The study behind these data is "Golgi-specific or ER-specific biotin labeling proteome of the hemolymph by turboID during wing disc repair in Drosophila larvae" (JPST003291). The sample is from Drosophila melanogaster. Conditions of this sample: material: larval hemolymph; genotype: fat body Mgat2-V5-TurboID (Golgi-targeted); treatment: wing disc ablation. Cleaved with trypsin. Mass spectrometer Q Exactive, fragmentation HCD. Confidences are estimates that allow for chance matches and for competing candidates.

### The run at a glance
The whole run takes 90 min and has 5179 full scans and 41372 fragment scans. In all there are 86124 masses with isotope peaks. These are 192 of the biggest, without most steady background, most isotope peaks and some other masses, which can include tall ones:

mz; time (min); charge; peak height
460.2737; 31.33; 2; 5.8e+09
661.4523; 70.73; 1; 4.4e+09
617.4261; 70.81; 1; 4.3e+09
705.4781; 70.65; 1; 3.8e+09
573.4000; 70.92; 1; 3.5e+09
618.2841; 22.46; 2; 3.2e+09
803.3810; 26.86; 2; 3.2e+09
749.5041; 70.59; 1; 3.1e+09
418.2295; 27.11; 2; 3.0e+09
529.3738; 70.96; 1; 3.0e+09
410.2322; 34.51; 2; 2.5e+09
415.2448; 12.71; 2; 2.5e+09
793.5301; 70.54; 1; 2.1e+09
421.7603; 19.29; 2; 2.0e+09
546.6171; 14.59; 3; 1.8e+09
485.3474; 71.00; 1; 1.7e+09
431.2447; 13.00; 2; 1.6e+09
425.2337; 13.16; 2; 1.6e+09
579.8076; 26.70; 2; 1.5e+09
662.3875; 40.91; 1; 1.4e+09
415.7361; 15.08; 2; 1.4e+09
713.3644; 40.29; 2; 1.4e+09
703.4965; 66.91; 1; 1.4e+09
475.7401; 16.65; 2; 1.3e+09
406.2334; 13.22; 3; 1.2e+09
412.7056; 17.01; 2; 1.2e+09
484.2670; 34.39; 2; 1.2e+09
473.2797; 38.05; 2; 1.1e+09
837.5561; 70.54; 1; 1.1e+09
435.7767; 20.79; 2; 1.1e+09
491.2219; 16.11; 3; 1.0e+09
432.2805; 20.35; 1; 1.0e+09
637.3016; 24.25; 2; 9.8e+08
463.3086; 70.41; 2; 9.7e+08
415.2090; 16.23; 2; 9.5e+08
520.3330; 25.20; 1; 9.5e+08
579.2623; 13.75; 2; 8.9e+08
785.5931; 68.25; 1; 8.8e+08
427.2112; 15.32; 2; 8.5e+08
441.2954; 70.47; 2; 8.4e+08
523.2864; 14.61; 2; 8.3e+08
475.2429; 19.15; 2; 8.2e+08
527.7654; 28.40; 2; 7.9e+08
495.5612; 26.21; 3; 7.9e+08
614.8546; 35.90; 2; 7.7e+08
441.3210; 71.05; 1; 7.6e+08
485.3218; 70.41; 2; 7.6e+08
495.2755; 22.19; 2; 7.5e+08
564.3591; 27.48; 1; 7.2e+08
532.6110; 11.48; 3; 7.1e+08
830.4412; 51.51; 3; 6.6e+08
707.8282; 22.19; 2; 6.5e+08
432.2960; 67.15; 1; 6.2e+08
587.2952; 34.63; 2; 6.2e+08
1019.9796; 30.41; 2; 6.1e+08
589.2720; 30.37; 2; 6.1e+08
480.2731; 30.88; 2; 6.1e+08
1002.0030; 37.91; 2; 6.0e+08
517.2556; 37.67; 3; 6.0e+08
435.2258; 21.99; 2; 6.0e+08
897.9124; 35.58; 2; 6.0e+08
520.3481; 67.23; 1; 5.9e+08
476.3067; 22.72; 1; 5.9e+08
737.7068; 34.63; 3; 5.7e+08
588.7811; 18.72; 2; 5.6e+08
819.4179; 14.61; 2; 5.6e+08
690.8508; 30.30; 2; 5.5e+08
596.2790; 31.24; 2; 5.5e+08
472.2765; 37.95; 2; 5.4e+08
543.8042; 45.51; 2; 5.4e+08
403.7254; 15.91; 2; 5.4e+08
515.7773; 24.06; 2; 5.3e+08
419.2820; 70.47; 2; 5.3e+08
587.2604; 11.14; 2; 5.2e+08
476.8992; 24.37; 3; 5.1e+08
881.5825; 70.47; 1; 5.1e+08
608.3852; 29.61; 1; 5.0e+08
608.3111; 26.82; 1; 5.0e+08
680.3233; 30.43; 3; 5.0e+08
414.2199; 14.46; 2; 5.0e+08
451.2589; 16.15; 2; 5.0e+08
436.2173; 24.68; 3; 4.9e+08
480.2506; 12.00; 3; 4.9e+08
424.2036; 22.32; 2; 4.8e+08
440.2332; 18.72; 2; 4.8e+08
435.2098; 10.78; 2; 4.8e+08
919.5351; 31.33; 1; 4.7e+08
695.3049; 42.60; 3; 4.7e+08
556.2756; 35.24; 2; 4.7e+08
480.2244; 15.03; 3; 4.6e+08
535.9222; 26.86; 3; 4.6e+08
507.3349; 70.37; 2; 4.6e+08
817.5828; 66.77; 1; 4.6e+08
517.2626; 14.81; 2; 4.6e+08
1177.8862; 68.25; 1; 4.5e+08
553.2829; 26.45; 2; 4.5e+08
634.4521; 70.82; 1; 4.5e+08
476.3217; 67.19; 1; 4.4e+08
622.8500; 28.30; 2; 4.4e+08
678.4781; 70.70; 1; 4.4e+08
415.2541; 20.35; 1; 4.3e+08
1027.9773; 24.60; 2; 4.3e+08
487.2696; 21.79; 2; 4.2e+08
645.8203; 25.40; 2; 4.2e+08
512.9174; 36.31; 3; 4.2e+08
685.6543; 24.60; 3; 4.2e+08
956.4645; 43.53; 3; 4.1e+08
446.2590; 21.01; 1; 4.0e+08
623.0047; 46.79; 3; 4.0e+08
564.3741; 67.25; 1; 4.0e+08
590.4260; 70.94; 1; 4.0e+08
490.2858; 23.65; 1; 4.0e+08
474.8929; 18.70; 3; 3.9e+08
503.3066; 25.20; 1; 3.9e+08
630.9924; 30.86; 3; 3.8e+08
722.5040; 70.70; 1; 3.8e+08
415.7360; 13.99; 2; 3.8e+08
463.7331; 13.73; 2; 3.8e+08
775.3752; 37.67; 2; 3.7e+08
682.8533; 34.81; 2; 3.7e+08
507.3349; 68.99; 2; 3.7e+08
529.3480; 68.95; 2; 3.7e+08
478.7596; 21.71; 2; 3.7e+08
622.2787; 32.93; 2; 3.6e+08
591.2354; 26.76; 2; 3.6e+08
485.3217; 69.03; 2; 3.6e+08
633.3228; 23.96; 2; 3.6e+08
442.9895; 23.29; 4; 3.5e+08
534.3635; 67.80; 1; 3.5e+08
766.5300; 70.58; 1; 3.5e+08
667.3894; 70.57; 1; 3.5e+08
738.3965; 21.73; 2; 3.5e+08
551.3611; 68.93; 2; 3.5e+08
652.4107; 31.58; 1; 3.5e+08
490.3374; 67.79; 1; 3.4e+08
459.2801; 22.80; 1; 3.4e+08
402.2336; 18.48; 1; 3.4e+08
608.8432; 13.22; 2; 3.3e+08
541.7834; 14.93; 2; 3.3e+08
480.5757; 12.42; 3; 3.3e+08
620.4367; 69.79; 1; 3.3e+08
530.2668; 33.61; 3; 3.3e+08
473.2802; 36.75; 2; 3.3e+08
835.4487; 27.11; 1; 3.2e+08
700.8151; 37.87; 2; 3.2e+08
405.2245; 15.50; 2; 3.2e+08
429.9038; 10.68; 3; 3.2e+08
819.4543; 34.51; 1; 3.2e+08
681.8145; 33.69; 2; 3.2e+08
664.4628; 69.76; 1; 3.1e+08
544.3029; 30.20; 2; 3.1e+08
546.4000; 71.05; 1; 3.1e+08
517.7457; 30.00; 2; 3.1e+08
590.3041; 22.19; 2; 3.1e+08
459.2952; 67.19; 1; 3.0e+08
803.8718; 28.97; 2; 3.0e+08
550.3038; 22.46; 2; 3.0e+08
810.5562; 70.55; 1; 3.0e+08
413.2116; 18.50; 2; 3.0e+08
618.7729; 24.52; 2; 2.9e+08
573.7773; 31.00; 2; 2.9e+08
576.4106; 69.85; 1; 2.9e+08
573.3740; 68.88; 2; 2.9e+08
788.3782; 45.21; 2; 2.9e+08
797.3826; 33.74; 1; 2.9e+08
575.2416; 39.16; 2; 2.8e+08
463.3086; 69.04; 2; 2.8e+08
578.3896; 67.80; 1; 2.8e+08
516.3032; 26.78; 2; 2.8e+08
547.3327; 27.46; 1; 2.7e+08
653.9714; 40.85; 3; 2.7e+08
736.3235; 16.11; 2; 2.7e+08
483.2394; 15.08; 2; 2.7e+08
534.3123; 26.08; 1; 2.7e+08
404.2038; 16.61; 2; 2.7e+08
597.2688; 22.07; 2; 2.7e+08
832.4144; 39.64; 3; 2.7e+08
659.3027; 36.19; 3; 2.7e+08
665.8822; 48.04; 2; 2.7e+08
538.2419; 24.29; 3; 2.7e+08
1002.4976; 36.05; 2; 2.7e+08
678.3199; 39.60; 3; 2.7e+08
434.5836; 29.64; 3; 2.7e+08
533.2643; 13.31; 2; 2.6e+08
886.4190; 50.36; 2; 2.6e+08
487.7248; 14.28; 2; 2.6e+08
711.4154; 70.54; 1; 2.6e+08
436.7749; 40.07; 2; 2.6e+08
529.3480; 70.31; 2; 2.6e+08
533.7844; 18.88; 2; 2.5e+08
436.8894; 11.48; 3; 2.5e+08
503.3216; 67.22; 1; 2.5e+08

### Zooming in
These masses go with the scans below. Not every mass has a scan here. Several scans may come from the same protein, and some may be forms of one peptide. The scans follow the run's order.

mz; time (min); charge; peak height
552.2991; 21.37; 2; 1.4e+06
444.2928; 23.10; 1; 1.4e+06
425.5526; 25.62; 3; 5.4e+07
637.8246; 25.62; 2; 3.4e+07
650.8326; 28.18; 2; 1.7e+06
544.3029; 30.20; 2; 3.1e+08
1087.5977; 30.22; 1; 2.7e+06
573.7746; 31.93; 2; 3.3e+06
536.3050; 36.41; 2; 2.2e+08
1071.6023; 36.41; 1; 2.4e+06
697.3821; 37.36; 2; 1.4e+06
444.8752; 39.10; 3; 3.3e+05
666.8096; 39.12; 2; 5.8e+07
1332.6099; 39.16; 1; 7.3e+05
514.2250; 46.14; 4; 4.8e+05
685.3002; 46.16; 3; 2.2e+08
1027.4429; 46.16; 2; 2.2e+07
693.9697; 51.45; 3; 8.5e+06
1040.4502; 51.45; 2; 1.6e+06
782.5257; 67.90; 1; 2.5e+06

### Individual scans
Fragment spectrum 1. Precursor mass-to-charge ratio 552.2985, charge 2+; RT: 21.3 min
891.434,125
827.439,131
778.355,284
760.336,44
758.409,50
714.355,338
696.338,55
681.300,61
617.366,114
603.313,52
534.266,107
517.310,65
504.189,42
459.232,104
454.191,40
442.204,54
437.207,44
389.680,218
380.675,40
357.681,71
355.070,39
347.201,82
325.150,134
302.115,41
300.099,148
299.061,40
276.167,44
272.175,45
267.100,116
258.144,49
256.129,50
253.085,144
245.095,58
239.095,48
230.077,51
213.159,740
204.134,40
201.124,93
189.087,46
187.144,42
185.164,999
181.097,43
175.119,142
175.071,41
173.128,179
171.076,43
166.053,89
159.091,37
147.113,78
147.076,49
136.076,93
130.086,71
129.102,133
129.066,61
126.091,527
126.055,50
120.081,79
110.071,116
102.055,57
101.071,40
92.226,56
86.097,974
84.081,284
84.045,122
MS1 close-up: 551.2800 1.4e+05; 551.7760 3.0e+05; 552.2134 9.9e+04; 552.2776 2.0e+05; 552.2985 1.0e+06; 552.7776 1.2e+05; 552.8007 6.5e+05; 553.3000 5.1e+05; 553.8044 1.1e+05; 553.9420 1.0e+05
Matched peaks: immonium Q-NH3 84.045, immonium K-NH3 84.081, immonium L/I 86.097, immonium Q 101.071, y1-H2O 129.102, y1-NH3 130.086, y1 147.113, immonium W 159.091, a2 185.164, b2 213.159, int. PM[Oxidation] 245.095, y2-NH3 258.144, int. PM[Oxidation]G 302.115, y6-CH4SO 2+ 357.681, y6 2+ 389.680, y3-H2O 459.232, int. PM[Oxidation]GW[Oxidation] 504.189, y4 534.266, y5 681.300, y6-CH4SO 714.355, y6 778.355, y7-CH4SO 827.439, y7 891.434
Candidates:
1. LVLPM[Oxidation]GW[Oxidation]QK, moderate

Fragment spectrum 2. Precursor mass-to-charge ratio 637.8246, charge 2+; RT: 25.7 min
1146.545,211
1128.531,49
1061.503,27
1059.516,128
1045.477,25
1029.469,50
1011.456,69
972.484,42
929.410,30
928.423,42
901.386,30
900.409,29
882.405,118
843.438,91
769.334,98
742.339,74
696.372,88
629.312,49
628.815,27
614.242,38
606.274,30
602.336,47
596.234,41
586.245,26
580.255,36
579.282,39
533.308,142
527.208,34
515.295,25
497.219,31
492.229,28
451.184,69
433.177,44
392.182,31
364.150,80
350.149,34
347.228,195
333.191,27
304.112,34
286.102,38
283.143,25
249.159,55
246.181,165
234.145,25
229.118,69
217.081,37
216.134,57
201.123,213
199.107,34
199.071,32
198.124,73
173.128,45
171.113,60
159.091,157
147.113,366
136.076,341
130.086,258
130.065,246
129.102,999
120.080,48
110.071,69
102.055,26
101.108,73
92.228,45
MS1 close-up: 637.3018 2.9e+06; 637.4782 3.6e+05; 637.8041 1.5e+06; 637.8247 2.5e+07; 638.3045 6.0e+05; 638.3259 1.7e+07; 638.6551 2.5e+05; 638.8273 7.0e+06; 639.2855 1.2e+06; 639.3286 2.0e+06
Matched peaks: a1 101.108, immonium E 102.055, immonium F 120.080, y1-H2O 129.102, y1-NH3 130.086, immonium Y 136.076, y1 147.113, immonium W 159.091, int. TV-CO 173.128, b2-H2O 198.124, int. SE-H2O 199.071, b2-NH3 199.107, int. TV 201.123, b2 216.134, int. SE 217.081, y2 246.181, int. SSE-H2O 286.102, int. SSE 304.112, y3 347.228, int. YW 350.149, int. SEF 364.150, int. SSEF 451.184, int. FYW 497.219, y4-H2O 515.295, y4 533.308, b5 579.282, precursor-H2O 2+ 628.815, precursor-NH3 2+ 629.312, y5 696.372, b6 742.339, y6 843.438, b7 928.423, y7 972.484, b8-H2O 1011.456, b8 1029.469, y8 1059.516, b9 1128.531, y9 1146.545
Candidates:
1. KSSEFYWTVK, very strong
Probable second peptide in the scan: DLYLYNEESK, charge 2, m/z 637.30; its peaks: b2 229.118, y2 234.145, b3 392.182, y4 492.229, y5 606.274, y6 769.334, y8 1045.477

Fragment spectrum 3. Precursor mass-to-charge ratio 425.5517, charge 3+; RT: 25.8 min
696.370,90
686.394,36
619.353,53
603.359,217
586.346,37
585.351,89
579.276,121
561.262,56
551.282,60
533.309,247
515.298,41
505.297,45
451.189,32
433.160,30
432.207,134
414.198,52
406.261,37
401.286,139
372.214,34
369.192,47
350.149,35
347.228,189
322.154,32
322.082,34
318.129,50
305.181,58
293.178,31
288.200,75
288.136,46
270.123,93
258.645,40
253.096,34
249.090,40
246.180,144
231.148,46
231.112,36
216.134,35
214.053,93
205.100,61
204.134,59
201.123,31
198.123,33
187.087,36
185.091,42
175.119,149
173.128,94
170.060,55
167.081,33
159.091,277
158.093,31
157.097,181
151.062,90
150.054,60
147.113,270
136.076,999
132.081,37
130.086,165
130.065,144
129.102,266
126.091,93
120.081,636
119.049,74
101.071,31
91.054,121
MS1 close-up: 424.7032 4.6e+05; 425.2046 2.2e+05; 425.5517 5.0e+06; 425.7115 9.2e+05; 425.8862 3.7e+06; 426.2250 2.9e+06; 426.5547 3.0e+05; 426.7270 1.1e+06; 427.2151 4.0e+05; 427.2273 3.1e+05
The same neutral mass as scan 2, in a different charge state and at about the same time. The peaks in common include scan 2's b2, b5, y1, y2, y3, y4 and y5.
Matched peaks: immonium F 120.081, y1-H2O 129.102, y1-NH3 130.086, immonium Y 136.076, y1 147.113, immonium W 159.091, int. TV-CO 173.128, b2-H2O 198.123, int. TV 201.123, b2 216.134, y2 246.180, y4-NH3 2+ 258.645, int. WT-H2O 270.123, int. WT 288.136, int. YW-CO 322.154, y3 347.228, int. YW 350.149, b4-H2O 414.198, b4 432.207, y4-H2O 515.298, y4 533.309, a5 551.282, b5-H2O 561.262, b5 579.276, y5 696.370
Candidates:
1. KSSEFYWTVK, very strong

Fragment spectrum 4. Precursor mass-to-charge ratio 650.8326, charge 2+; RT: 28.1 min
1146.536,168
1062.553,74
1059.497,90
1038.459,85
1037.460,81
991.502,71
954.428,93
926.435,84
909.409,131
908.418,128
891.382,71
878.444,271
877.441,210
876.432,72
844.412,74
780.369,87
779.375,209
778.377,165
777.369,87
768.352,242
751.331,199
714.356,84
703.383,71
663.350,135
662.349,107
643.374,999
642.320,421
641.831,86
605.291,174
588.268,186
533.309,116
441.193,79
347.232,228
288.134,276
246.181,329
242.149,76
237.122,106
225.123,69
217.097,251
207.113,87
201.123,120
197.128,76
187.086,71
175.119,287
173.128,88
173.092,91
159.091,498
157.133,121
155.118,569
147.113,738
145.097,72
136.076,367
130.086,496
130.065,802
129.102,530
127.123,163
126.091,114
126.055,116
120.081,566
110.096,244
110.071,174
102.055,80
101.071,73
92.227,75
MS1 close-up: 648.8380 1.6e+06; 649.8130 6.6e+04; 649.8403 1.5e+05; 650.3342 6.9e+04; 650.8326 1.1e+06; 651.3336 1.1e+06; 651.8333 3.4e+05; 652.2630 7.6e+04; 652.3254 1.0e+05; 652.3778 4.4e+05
Relative to scan 2, this peptide measures about 26.02 Da heavier. Shared peaks include scan 2's y1, y2, y3, y4, y8 and y9. Moved by the same mass: that scan's b2 to 242.149, b5 to 605.291, b6 to 768.352, b7 to 954.428.
Matched peaks: immonium E 102.055, immonium F 120.081, a1 127.123, y1-H2O 129.102, y1-NH3 130.086, immonium Y 136.076, y1 147.113, b1 155.118, immonium W 159.091, int. TV-CO 173.128, int. TV 201.123, b2-NH3 225.123, b2 242.149, y2 246.181, int. WT 288.134, y3 347.232, b4-NH3 441.193, y4 533.309, b5-NH3 588.268, b5 605.291, precursor-H2O 2+ 641.831, precursor-NH3 2+ 642.320, b6-NH3 751.331, b6 768.352, a7 926.435, b7 954.428, b8-H2O 1037.460, b8-NH3 1038.459, y8 1059.497, y9 1146.536
Candidates:
1. [Delta:H(2)C(2)]-KSSEFYWTVK, strong

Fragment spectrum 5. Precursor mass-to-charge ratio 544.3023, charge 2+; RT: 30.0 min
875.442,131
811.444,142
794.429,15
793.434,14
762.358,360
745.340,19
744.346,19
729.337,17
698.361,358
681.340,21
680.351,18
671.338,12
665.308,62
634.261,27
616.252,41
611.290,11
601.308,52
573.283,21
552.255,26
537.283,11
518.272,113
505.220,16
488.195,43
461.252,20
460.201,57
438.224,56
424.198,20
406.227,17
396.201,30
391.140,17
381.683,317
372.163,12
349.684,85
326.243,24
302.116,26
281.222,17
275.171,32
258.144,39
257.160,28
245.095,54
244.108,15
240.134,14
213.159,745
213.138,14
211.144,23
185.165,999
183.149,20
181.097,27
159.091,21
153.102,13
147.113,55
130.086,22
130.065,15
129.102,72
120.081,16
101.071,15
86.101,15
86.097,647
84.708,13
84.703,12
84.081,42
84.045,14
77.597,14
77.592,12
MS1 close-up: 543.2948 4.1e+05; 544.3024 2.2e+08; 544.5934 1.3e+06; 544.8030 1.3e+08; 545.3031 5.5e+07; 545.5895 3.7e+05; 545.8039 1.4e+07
Matched peaks: immonium Q-NH3 84.045, immonium K-NH3 84.081, immonium L/I 86.097, immonium Q 101.071, y1-H2O 129.102, y1-NH3 130.086, y1 147.113, immonium W 159.091, int. LP-CO 183.149, a2 185.165, int. LP 211.144, b2 213.159, int. GW 244.108, int. PM[Oxidation] 245.095, y2-H2O 257.160, y2-NH3 258.144, y2 275.171, int. PM[Oxidation]G 302.116, b3 326.243, y6-CH4SO 2+ 349.684, int. GWQ 372.163, y6 2+ 381.683, int. M[Oxidation]GW 391.140, y7-CH4SO 2+ 406.227, y7 2+ 438.224, y3 461.252, int. PM[Oxidation]GW 488.195, y4 518.272, y5-CH4SO 601.308, int. PM[Oxidation]GWQ 616.252, y5 665.308, y6-CH4SO 698.361, y6 762.358, y7-CH4SO 811.444, y7 875.442
Candidates:
1. LVLPM[Oxidation]GWQK, very strong

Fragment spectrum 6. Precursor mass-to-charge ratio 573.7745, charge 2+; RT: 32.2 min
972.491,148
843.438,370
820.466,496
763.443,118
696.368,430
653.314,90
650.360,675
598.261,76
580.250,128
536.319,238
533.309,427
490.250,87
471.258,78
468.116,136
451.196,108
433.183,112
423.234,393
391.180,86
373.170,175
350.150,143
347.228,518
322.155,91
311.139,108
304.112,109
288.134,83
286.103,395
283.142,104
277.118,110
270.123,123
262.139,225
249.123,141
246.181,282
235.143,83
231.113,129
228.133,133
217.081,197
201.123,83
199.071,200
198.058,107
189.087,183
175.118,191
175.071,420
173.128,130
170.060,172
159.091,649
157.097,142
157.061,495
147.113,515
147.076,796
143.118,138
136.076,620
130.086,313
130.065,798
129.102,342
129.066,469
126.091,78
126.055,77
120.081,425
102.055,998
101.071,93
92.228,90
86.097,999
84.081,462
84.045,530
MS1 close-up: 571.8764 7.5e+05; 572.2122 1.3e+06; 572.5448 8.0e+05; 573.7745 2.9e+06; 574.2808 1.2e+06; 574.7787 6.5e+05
Against scan 3, the neutral mass is about 128.10 Da lighter. Recurring here: that scan's y1, y2, y3, y4 and y5. Moved by the same mass: scan 3's b4 to 304.112 (b3 here).
Matched peaks: immonium E-H2O 84.045, immonium K-NH3 84.081, immonium E 102.055, immonium F 120.081, y1-H2O 129.102, y1-NH3 130.086, immonium Y 136.076, a2 147.076, y1 147.113, b2-H2O 157.061, immonium W 159.091, b2 175.071, y2 246.181, b3-H2O 286.103, b3 304.112, y3 347.228, int. YWT-H2O 433.183, int. YWT 451.196, y4 533.309, int. FYWT 598.261, y5 696.368, y6 843.438
Candidates:
1. SSEFYWTVK, very strong

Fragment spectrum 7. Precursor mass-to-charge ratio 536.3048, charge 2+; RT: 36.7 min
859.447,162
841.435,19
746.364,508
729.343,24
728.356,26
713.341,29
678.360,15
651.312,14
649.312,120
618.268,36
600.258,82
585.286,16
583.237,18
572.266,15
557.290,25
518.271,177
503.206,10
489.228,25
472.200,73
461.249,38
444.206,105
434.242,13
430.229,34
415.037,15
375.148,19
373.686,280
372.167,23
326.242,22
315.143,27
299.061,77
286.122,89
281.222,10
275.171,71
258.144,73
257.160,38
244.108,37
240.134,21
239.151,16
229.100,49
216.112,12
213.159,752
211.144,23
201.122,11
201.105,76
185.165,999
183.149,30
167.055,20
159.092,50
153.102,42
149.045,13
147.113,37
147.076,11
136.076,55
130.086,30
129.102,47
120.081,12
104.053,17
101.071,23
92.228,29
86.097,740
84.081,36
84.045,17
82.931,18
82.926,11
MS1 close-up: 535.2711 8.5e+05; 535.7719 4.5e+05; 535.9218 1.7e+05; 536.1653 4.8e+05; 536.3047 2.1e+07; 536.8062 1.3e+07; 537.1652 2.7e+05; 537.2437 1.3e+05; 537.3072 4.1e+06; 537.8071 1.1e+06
Relative to scan 5, the neutral mass is about 15.99 Da lighter. The peaks in common include scan 5's b2, b3, y1, y2, y3 and y4. Shifted by that mass, divided by the ion's charge: scan 5's y5 to 649.312, y6 to 746.364, y6 2+ to 373.686, y7 to 859.447, y7 2+ to 430.229.
Matched peaks: immonium Q-NH3 84.045, immonium K-NH3 84.081, immonium L/I 86.097, immonium Q 101.071, immonium M 104.053, y1-H2O 129.102, y1-NH3 130.086, y1 147.113, immonium W 159.092, int. LP-CO 183.149, a2 185.165, int. PM-CO 201.105, int. LP 211.144, b2 213.159, int. GW-CO 216.112, int. PM 229.100, int. GW 244.108, y2-H2O 257.160, y2-NH3 258.144, y2 275.171, int. PMG 286.122, int. WQ 315.143, b3 326.242, int. GWQ 372.167, y6 2+ 373.686, int. MGW 375.148, y7 2+ 430.229, y3 461.249, int. PMGW 472.200, int. MGWQ 503.206, y4 518.271, int. PMGWQ 600.258, y5 649.312, y6-NH3 729.343, y6 746.364, y7 859.447
Candidates:
1. LVLPMGWQK, very strong

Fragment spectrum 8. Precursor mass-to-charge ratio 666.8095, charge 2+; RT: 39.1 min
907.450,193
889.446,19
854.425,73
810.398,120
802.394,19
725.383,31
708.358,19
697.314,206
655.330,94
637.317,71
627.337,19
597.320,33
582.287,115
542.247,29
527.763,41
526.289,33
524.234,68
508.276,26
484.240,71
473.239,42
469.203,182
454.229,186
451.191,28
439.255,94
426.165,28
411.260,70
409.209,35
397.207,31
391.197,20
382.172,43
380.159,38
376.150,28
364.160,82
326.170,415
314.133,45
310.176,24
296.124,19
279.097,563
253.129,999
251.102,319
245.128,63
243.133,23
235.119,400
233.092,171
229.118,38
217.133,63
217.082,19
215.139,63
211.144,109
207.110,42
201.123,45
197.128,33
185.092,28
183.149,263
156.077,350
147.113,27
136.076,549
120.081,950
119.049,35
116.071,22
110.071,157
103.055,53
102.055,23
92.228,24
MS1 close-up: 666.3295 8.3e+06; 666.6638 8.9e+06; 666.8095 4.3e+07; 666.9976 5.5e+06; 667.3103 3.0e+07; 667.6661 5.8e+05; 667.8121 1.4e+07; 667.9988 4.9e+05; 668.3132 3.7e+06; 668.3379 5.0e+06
Matched peaks: immonium E 102.055, immonium H 110.071, immonium F 120.081, immonium Y 136.076, y1 156.077, int. PL-CO 183.149, int. IS 201.123, int. PL 211.144, int. SE 217.082, int. FP-CO 217.133, int. LD 229.118, y2-H2O 235.119, int. FP 245.128, a2 251.102, y2 253.129, b2 279.097, int. SEP-H2O 296.124, int. SEP 314.133, int. PLD 326.170, y3-H2O 364.160, y3 382.172, b3 426.165, int. PLDI 439.255, y4-H2O 451.191, y8 2+ 454.229, y4 469.203, int. DFPL 473.239, int. PLDIS 526.289, y9 2+ 527.763, y5 582.287, int. PLDISE 655.330, y6 697.314, y7 810.398, y8-H2O 889.446, y8 907.450
Candidates:
1. YDFPLDISEPH, very strong

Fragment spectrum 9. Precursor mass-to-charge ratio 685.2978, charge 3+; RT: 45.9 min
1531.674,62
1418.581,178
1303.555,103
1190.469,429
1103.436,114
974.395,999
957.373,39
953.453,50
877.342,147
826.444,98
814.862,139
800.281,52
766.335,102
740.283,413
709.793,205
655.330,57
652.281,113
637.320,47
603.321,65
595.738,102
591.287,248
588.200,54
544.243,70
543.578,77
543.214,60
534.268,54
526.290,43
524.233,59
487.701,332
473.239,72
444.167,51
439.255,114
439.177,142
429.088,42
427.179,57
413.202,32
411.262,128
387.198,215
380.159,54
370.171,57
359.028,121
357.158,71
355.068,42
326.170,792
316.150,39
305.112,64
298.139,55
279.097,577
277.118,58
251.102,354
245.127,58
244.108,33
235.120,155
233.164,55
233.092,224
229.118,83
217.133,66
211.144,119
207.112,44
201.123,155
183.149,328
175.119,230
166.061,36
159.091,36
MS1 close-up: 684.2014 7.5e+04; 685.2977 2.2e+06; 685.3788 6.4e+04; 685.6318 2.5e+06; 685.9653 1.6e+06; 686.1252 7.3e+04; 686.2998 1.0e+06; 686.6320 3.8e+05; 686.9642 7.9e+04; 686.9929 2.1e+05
Relative to scan 8, the neutral mass is about 721.27 Da heavier. Recurring here: scan 8's b2. Shifted by that mass: that scan's y1 to 877.342 (y7 here), y2 to 974.395 (y8 here), y3 to 1103.436 (y9 here), y4 to 1190.469 (y10 here), y5 to 1303.555 (y11 here).
Matched peaks: y1 175.119, int. PL-CO 183.149, int. IS 201.123, int. PL 211.144, int. FP-CO 217.133, int. LD 229.118, int. PH 235.120, int. FP 245.127, a2 251.102, b2 279.097, int. DIS-H2O 298.139, int. DIS 316.150, int. PLD 326.170, y3-NH3 370.171, y3 387.198, y7 2+ 439.177, int. PLDI 439.255, int. DFPL 473.239, y8 2+ 487.701, y4 534.268, y9-H2O 2+ 543.214, y14 3+ 543.578, int. PHC[+45.9877]GF 588.200, y5 591.287, y10 2+ 595.738, y11 2+ 652.281, int. PLDISE 655.330, y12 2+ 709.793, y6 740.283, y13 2+ 766.335, y14 2+ 814.862, y7 877.342, y8-NH3 957.373, y8 974.395, y9 1103.436, y10 1190.469, y11 1303.555, y12 1418.581, y13 1531.674
Candidates:
1. YDFPLDISEPHC[+45.9877]GFPDR, strong

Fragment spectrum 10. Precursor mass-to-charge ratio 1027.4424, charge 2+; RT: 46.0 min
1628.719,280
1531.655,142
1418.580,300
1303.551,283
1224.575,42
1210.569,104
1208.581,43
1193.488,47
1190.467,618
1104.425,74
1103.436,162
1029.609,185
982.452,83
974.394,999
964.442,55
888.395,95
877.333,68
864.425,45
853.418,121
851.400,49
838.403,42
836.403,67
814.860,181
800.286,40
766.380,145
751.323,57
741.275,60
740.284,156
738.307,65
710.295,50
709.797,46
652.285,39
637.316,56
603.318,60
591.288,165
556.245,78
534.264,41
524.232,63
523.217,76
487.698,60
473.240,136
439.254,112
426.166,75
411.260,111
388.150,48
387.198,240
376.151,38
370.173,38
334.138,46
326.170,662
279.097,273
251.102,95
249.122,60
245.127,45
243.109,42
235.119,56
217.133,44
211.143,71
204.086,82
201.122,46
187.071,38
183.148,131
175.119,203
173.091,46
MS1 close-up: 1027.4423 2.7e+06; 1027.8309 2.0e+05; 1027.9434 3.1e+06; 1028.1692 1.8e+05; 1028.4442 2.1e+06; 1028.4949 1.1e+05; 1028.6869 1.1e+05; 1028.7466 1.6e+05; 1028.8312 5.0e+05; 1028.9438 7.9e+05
Same neutral mass as scan 9, at another charge and at about the same time. Shared peaks include that scan's y9, y10, y11, y11 2+, y12, y12 2+, y13 and y14 2+.
Matched peaks: y1 175.119, int. PL-CO 183.148, int. IS 201.122, int. PL 211.143, int. FP-CO 217.133, int. PH 235.119, int. FP 245.127, a2 251.102, b2 279.097, int. PLD 326.170, y3-NH3 370.173, y3 387.198, b3 426.166, int. PLDI 439.254, int. DFPL 473.240, y8 2+ 487.698, b4 523.217, y4 534.264, y5 591.288, y11 2+ 652.285, y12 2+ 709.797, y12 2+ 13C 710.295, y6 740.284, b6 751.323, y14 2+ 814.860, y7 877.333, y15 2+ 888.395, y8 974.394, y9 1103.436, y10 1190.467, y11 1303.551, y12 1418.580, y13 1531.655, y14 1628.719
Candidates:
1. YDFPLDISEPHC[+45.9877]GFPDR, strong

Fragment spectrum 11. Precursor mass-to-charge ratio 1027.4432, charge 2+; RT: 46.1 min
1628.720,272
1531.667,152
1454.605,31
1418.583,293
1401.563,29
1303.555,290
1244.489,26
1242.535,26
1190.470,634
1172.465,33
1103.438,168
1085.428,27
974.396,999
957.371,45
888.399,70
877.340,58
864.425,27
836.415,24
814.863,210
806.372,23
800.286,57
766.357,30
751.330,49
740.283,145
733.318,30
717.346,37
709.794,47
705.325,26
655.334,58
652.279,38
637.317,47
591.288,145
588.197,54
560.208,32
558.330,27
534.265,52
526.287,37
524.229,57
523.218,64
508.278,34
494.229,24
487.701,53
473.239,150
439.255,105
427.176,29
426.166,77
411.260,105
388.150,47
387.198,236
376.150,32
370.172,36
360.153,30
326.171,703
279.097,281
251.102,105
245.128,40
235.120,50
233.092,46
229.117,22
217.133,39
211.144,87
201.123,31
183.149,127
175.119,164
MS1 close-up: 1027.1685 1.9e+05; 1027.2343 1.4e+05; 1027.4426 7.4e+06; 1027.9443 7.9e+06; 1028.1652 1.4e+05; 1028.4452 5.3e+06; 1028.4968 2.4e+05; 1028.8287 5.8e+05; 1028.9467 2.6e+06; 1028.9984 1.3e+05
The same neutral mass as scan 9, in a different charge state and at about the same time. Recurring here: scan 9's y9, y10, y11, y11 2+, y12, y12 2+, y13 and y14 2+.
Matched peaks: y1 175.119, int. PL-CO 183.149, int. IS 201.123, int. PL 211.144, int. FP-CO 217.133, int. LD 229.117, int. PH 235.120, int. FP 245.128, a2 251.102, b2 279.097, int. PLD 326.171, int. DFP 360.153, y3-NH3 370.172, y3 387.198, b3 426.166, int. PLDI 439.255, int. DFPL 473.239, y8 2+ 487.701, b4 523.218, int. PLDIS 526.287, y4 534.265, y5 591.288, y11 2+ 652.279, int. PLDISE 655.334, y12 2+ 709.794, b6-H2O 733.318, y6 740.283, b6 751.330, y14 2+ 814.863, y7 877.340, y15 2+ 888.399, y8-NH3 957.371, y8 974.396, y9-H2O 1085.428, y9 1103.438, y10-H2O 1172.465, y10 1190.470, y11 1303.555, y12-NH3 1401.563, y12 1418.583, y13 1531.667, y14 1628.720
Candidates:
1. YDFPLDISEPHC[+45.9877]GFPDR, strong

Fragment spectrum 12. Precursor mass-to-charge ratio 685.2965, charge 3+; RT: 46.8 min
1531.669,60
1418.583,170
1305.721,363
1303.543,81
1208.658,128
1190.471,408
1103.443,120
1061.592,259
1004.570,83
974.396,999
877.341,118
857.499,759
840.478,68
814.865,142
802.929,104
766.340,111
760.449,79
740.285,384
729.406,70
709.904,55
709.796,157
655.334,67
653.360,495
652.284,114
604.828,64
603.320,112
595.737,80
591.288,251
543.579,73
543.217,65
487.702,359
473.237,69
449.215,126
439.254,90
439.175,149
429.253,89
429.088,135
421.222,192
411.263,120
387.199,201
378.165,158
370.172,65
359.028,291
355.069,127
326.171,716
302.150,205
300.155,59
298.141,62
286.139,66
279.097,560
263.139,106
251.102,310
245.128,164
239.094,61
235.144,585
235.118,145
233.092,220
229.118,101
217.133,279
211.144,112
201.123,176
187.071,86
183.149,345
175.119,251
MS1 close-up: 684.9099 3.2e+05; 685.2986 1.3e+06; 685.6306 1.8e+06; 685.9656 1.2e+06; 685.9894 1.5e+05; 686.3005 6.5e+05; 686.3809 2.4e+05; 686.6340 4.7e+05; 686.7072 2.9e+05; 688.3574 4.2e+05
The same neutral mass as scan 10, in a different charge state. Recurring here: scan 10's y9, y10, y11, y11 2+, y12, y12 2+, y13 and y14 2+.
Matched peaks: y1 175.119, int. PL-CO 183.149, int. IS 201.123, int. PL 211.144, int. FP-CO 217.133, int. LD 229.118, int. PH 235.118, int. FP 245.128, a2 251.102, b2 279.097, int. GFP 302.150, int. PLD 326.171, y3-NH3 370.172, y3 387.199, y7 2+ 439.175, int. PLDI 439.254, int. DFPL 473.237, y8 2+ 487.702, y9-H2O 2+ 543.217, y14 3+ 543.579, y5 591.288, y10 2+ 595.737, y11 2+ 652.284, y12 2+ 709.796, y6 740.285, y13 2+ 766.340, y14 2+ 814.865, y7 877.341, y8 974.396, y9 1103.443, y10 1190.471, y11 1303.543, y12 1418.583, y13 1531.669
Candidates:
1. YDFPLDISEPHC[+45.9877]GFPDR, strong

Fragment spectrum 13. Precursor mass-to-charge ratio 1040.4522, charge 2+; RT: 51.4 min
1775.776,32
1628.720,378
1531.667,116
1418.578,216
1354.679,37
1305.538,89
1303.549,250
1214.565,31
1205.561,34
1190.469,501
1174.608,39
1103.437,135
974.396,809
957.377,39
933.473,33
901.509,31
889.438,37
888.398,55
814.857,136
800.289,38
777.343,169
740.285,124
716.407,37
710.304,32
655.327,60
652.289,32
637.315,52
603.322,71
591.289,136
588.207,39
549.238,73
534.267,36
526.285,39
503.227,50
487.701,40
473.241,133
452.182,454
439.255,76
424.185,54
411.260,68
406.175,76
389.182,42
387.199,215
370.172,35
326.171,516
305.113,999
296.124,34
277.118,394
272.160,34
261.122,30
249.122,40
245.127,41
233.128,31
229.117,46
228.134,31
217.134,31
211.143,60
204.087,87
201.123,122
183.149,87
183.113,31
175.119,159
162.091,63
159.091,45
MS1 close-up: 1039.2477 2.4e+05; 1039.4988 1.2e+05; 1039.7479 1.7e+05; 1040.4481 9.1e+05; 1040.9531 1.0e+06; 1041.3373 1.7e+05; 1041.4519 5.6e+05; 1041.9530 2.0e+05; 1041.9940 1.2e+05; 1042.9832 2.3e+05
Matched peaks: a1 162.091, y1 175.119, int. IS-H2O 183.113, int. PL-CO 183.149, int. IS 201.123, int. PL 211.143, int. FP-CO 217.134, int. LD 229.117, int. FP 245.127, a2 277.118, b2 305.113, int. PLD 326.171, y3-NH3 370.172, y3 387.199, a3 424.185, int. PLDI 439.255, b3 452.182, int. DFPL 473.241, y8 2+ 487.701, int. PLDIS 526.285, y4 534.267, b4 549.238, int. PHC[+45.9877]GF 588.207, y5 591.289, int. PLDISE 655.327, y6 740.285, b6 777.343, y14 2+ 814.857, y15 2+ 888.398, y8-NH3 957.377, y8 974.396, y9 1103.437, y10 1190.469, y11 1303.549, y12 1418.578, y13 1531.667, y14 1628.720, y15 1775.776
Candidates:
1. [+26.0157]-YDFPLDISEPHC[+45.9877]GFPDR, weak

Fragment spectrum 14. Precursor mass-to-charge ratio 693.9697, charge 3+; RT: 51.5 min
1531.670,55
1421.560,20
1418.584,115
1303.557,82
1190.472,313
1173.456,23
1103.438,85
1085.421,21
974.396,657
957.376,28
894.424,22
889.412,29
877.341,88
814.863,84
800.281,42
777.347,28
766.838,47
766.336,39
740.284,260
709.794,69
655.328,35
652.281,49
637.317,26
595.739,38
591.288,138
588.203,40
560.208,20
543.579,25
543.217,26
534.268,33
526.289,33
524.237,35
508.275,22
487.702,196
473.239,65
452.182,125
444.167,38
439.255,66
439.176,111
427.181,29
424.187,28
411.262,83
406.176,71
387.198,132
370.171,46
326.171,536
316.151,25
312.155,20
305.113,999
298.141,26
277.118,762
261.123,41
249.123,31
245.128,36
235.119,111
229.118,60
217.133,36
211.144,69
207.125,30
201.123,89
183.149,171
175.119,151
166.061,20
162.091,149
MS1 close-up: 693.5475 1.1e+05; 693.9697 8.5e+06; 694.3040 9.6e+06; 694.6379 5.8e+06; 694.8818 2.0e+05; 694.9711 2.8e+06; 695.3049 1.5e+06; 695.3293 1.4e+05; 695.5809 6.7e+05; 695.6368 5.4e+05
Matched peaks: a1 162.091, y1 175.119, int. PL-CO 183.149, int. IS 201.123, int. PH-CO 207.125, int. PL 211.144, int. FP-CO 217.133, int. LD 229.118, int. PH 235.119, int. FP 245.128, a2 277.118, int. DIS-H2O 298.141, b2 305.113, int. DIS 316.151, int. PLD 326.171, y3-NH3 370.171, y3 387.198, a3 424.187, y7 2+ 439.176, int. PLDI 439.255, b3 452.182, int. DFPL 473.239, y8 2+ 487.702, int. PLDIS 526.289, y4 534.268, y9-H2O 2+ 543.217, y14 3+ 543.579, int. PHC[+45.9877]GF 588.203, y5 591.288, y10 2+ 595.739, y11 2+ 652.281, int. PLDISE 655.328, y12 2+ 709.794, y6 740.284, y13 2+ 766.336, y13 2+ 13C 766.838, b6 777.347, y14 2+ 814.863, y7 877.341, y8-NH3 957.376, y8 974.396, y9-H2O 1085.421, y9 1103.438, y10 1190.472, y11 1303.557, y12 1418.584, y13 1531.670
Candidates:
1. [+26.0157]-YDFPLDISEPHC[+45.9877]GFPDR, weak

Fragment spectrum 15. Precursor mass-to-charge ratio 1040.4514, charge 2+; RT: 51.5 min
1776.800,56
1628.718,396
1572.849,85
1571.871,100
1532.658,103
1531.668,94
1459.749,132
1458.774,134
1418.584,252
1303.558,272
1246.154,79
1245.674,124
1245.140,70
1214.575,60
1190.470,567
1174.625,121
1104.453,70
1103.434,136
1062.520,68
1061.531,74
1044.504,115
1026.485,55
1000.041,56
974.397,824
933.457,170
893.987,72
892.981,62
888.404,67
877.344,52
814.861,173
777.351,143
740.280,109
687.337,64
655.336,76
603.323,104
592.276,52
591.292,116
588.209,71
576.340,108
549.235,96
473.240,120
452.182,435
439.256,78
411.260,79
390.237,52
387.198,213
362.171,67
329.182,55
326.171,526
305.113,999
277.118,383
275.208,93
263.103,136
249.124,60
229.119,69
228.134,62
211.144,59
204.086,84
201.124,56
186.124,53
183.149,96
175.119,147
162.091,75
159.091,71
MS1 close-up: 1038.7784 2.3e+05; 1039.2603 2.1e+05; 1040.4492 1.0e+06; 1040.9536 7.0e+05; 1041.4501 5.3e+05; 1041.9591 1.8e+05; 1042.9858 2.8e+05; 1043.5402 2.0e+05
Matched peaks: a1 162.091, y1 175.119, int. PL-CO 183.149, int. IS 201.124, int. PL 211.144, int. LD 229.119, int. DF 263.103, a2 277.118, b2 305.113, int. PLD 326.171, y3 387.198, int. PLDI 439.256, b3 452.182, int. DFPL 473.240, b4 549.235, int. PHC[+45.9877]GF 588.209, y5 591.292, y6 740.280, b6 777.351, y14 2+ 814.861, y7 877.344, y15 2+ 888.404, y8 974.397, y9 1103.434, y10 1190.470, y11 1303.558, y12 1418.584, y13 1531.668, y13 13C 1532.658, y14 1628.718
Candidates:
1. [+26.0157]-YDFPLDISEPHC[+45.9877]GFPDR, weak

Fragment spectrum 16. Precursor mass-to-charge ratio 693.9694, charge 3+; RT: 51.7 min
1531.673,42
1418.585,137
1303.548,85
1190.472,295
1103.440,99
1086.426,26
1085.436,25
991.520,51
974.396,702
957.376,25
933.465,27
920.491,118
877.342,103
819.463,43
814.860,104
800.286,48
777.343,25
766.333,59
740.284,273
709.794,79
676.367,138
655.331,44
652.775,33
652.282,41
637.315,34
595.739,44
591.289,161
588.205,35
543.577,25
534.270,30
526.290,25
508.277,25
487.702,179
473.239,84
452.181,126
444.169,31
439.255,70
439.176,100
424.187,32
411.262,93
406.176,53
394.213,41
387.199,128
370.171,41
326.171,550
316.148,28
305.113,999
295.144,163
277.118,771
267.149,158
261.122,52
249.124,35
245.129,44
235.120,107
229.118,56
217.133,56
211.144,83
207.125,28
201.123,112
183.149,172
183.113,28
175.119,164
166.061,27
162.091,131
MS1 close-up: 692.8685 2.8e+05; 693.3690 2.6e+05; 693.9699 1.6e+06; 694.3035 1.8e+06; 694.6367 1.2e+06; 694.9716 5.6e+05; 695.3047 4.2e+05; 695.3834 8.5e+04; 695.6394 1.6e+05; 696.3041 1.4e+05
Matched peaks: a1 162.091, y1 175.119, int. IS-H2O 183.113, int. PL-CO 183.149, int. IS 201.123, int. PH-CO 207.125, int. PL 211.144, int. FP-CO 217.133, int. LD 229.118, int. PH 235.120, int. FP 245.129, a2 277.118, b2 305.113, int. DIS 316.148, int. PLD 326.171, y3-NH3 370.171, y3 387.199, a3 424.187, y7 2+ 439.176, int. PLDI 439.255, b3 452.181, int. DFPL 473.239, y8 2+ 487.702, int. PLDIS 526.290, y4 534.270, y14 3+ 543.577, int. PHC[+45.9877]GF 588.205, y5 591.289, y10 2+ 595.739, y11 2+ 652.282, int. PLDISE 655.331, y12 2+ 709.794, y6 740.284, y13 2+ 766.333, b6 777.343, y14 2+ 814.860, y7 877.342, y8-NH3 957.376, y8 974.396, y9-H2O 1085.436, y9 1103.440, y10 1190.472, y11 1303.548, y12 1418.585, y13 1531.673
Candidates:
1. [+26.0157]-YDFPLDISEPHC[+45.9877]GFPDR, weak

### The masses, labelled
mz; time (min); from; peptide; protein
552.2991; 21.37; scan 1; LVLPM[Oxidation]GW[Oxidation]QK (uncertain); Lsp1beta, if the peptide is right
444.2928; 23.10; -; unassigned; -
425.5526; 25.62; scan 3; KSSEFYWTVK; Lsp1beta
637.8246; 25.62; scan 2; KSSEFYWTVK; Lsp1beta
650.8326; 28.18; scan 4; [Delta:H(2)C(2)]-KSSEFYWTVK; Lsp1beta
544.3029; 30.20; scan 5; LVLPM[Oxidation]GWQK; Lsp1beta
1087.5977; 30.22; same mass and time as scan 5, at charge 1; LVLPM[Oxidation]GWQK; Lsp1beta
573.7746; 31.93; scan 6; SSEFYWTVK; Lsp1beta
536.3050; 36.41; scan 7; LVLPMGWQK; Lsp1beta
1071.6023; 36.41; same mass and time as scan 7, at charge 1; LVLPMGWQK; Lsp1beta
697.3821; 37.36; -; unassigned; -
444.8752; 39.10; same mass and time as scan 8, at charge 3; YDFPLDISEPH; Lsp1beta (or a close relative)
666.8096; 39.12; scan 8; YDFPLDISEPH; Lsp1beta (or a close relative)
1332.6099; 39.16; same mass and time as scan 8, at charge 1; YDFPLDISEPH; Lsp1beta (or a close relative)
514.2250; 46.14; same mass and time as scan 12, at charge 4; YDFPLDISEPHC[+45.9877]GFPDR; Lsp1beta
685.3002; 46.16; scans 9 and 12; YDFPLDISEPHC[+45.9877]GFPDR; Lsp1beta
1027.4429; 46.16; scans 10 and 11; YDFPLDISEPHC[+45.9877]GFPDR; Lsp1beta
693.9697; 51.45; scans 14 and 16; [+26.0157]-YDFPLDISEPHC[+45.9877]GFPDR (only a guess); Lsp1beta, if the peptide is right
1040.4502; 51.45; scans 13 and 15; [+26.0157]-YDFPLDISEPHC[+45.9877]GFPDR (only a guess); Lsp1beta, if the peptide is right
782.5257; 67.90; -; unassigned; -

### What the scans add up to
- Scans 2, 3, 4, 5, 6, 7, 8, 9, 10, 11 and 12: 5 peptides of Larval serum protein 1 beta chain (Lsp1beta, P11996). These scans cover residues 630-639 and 659-684 of its 789 residues. 1 of the peptides could also come from a close relative. Scans 1, 13, 14, 15 and 16 may belong here too.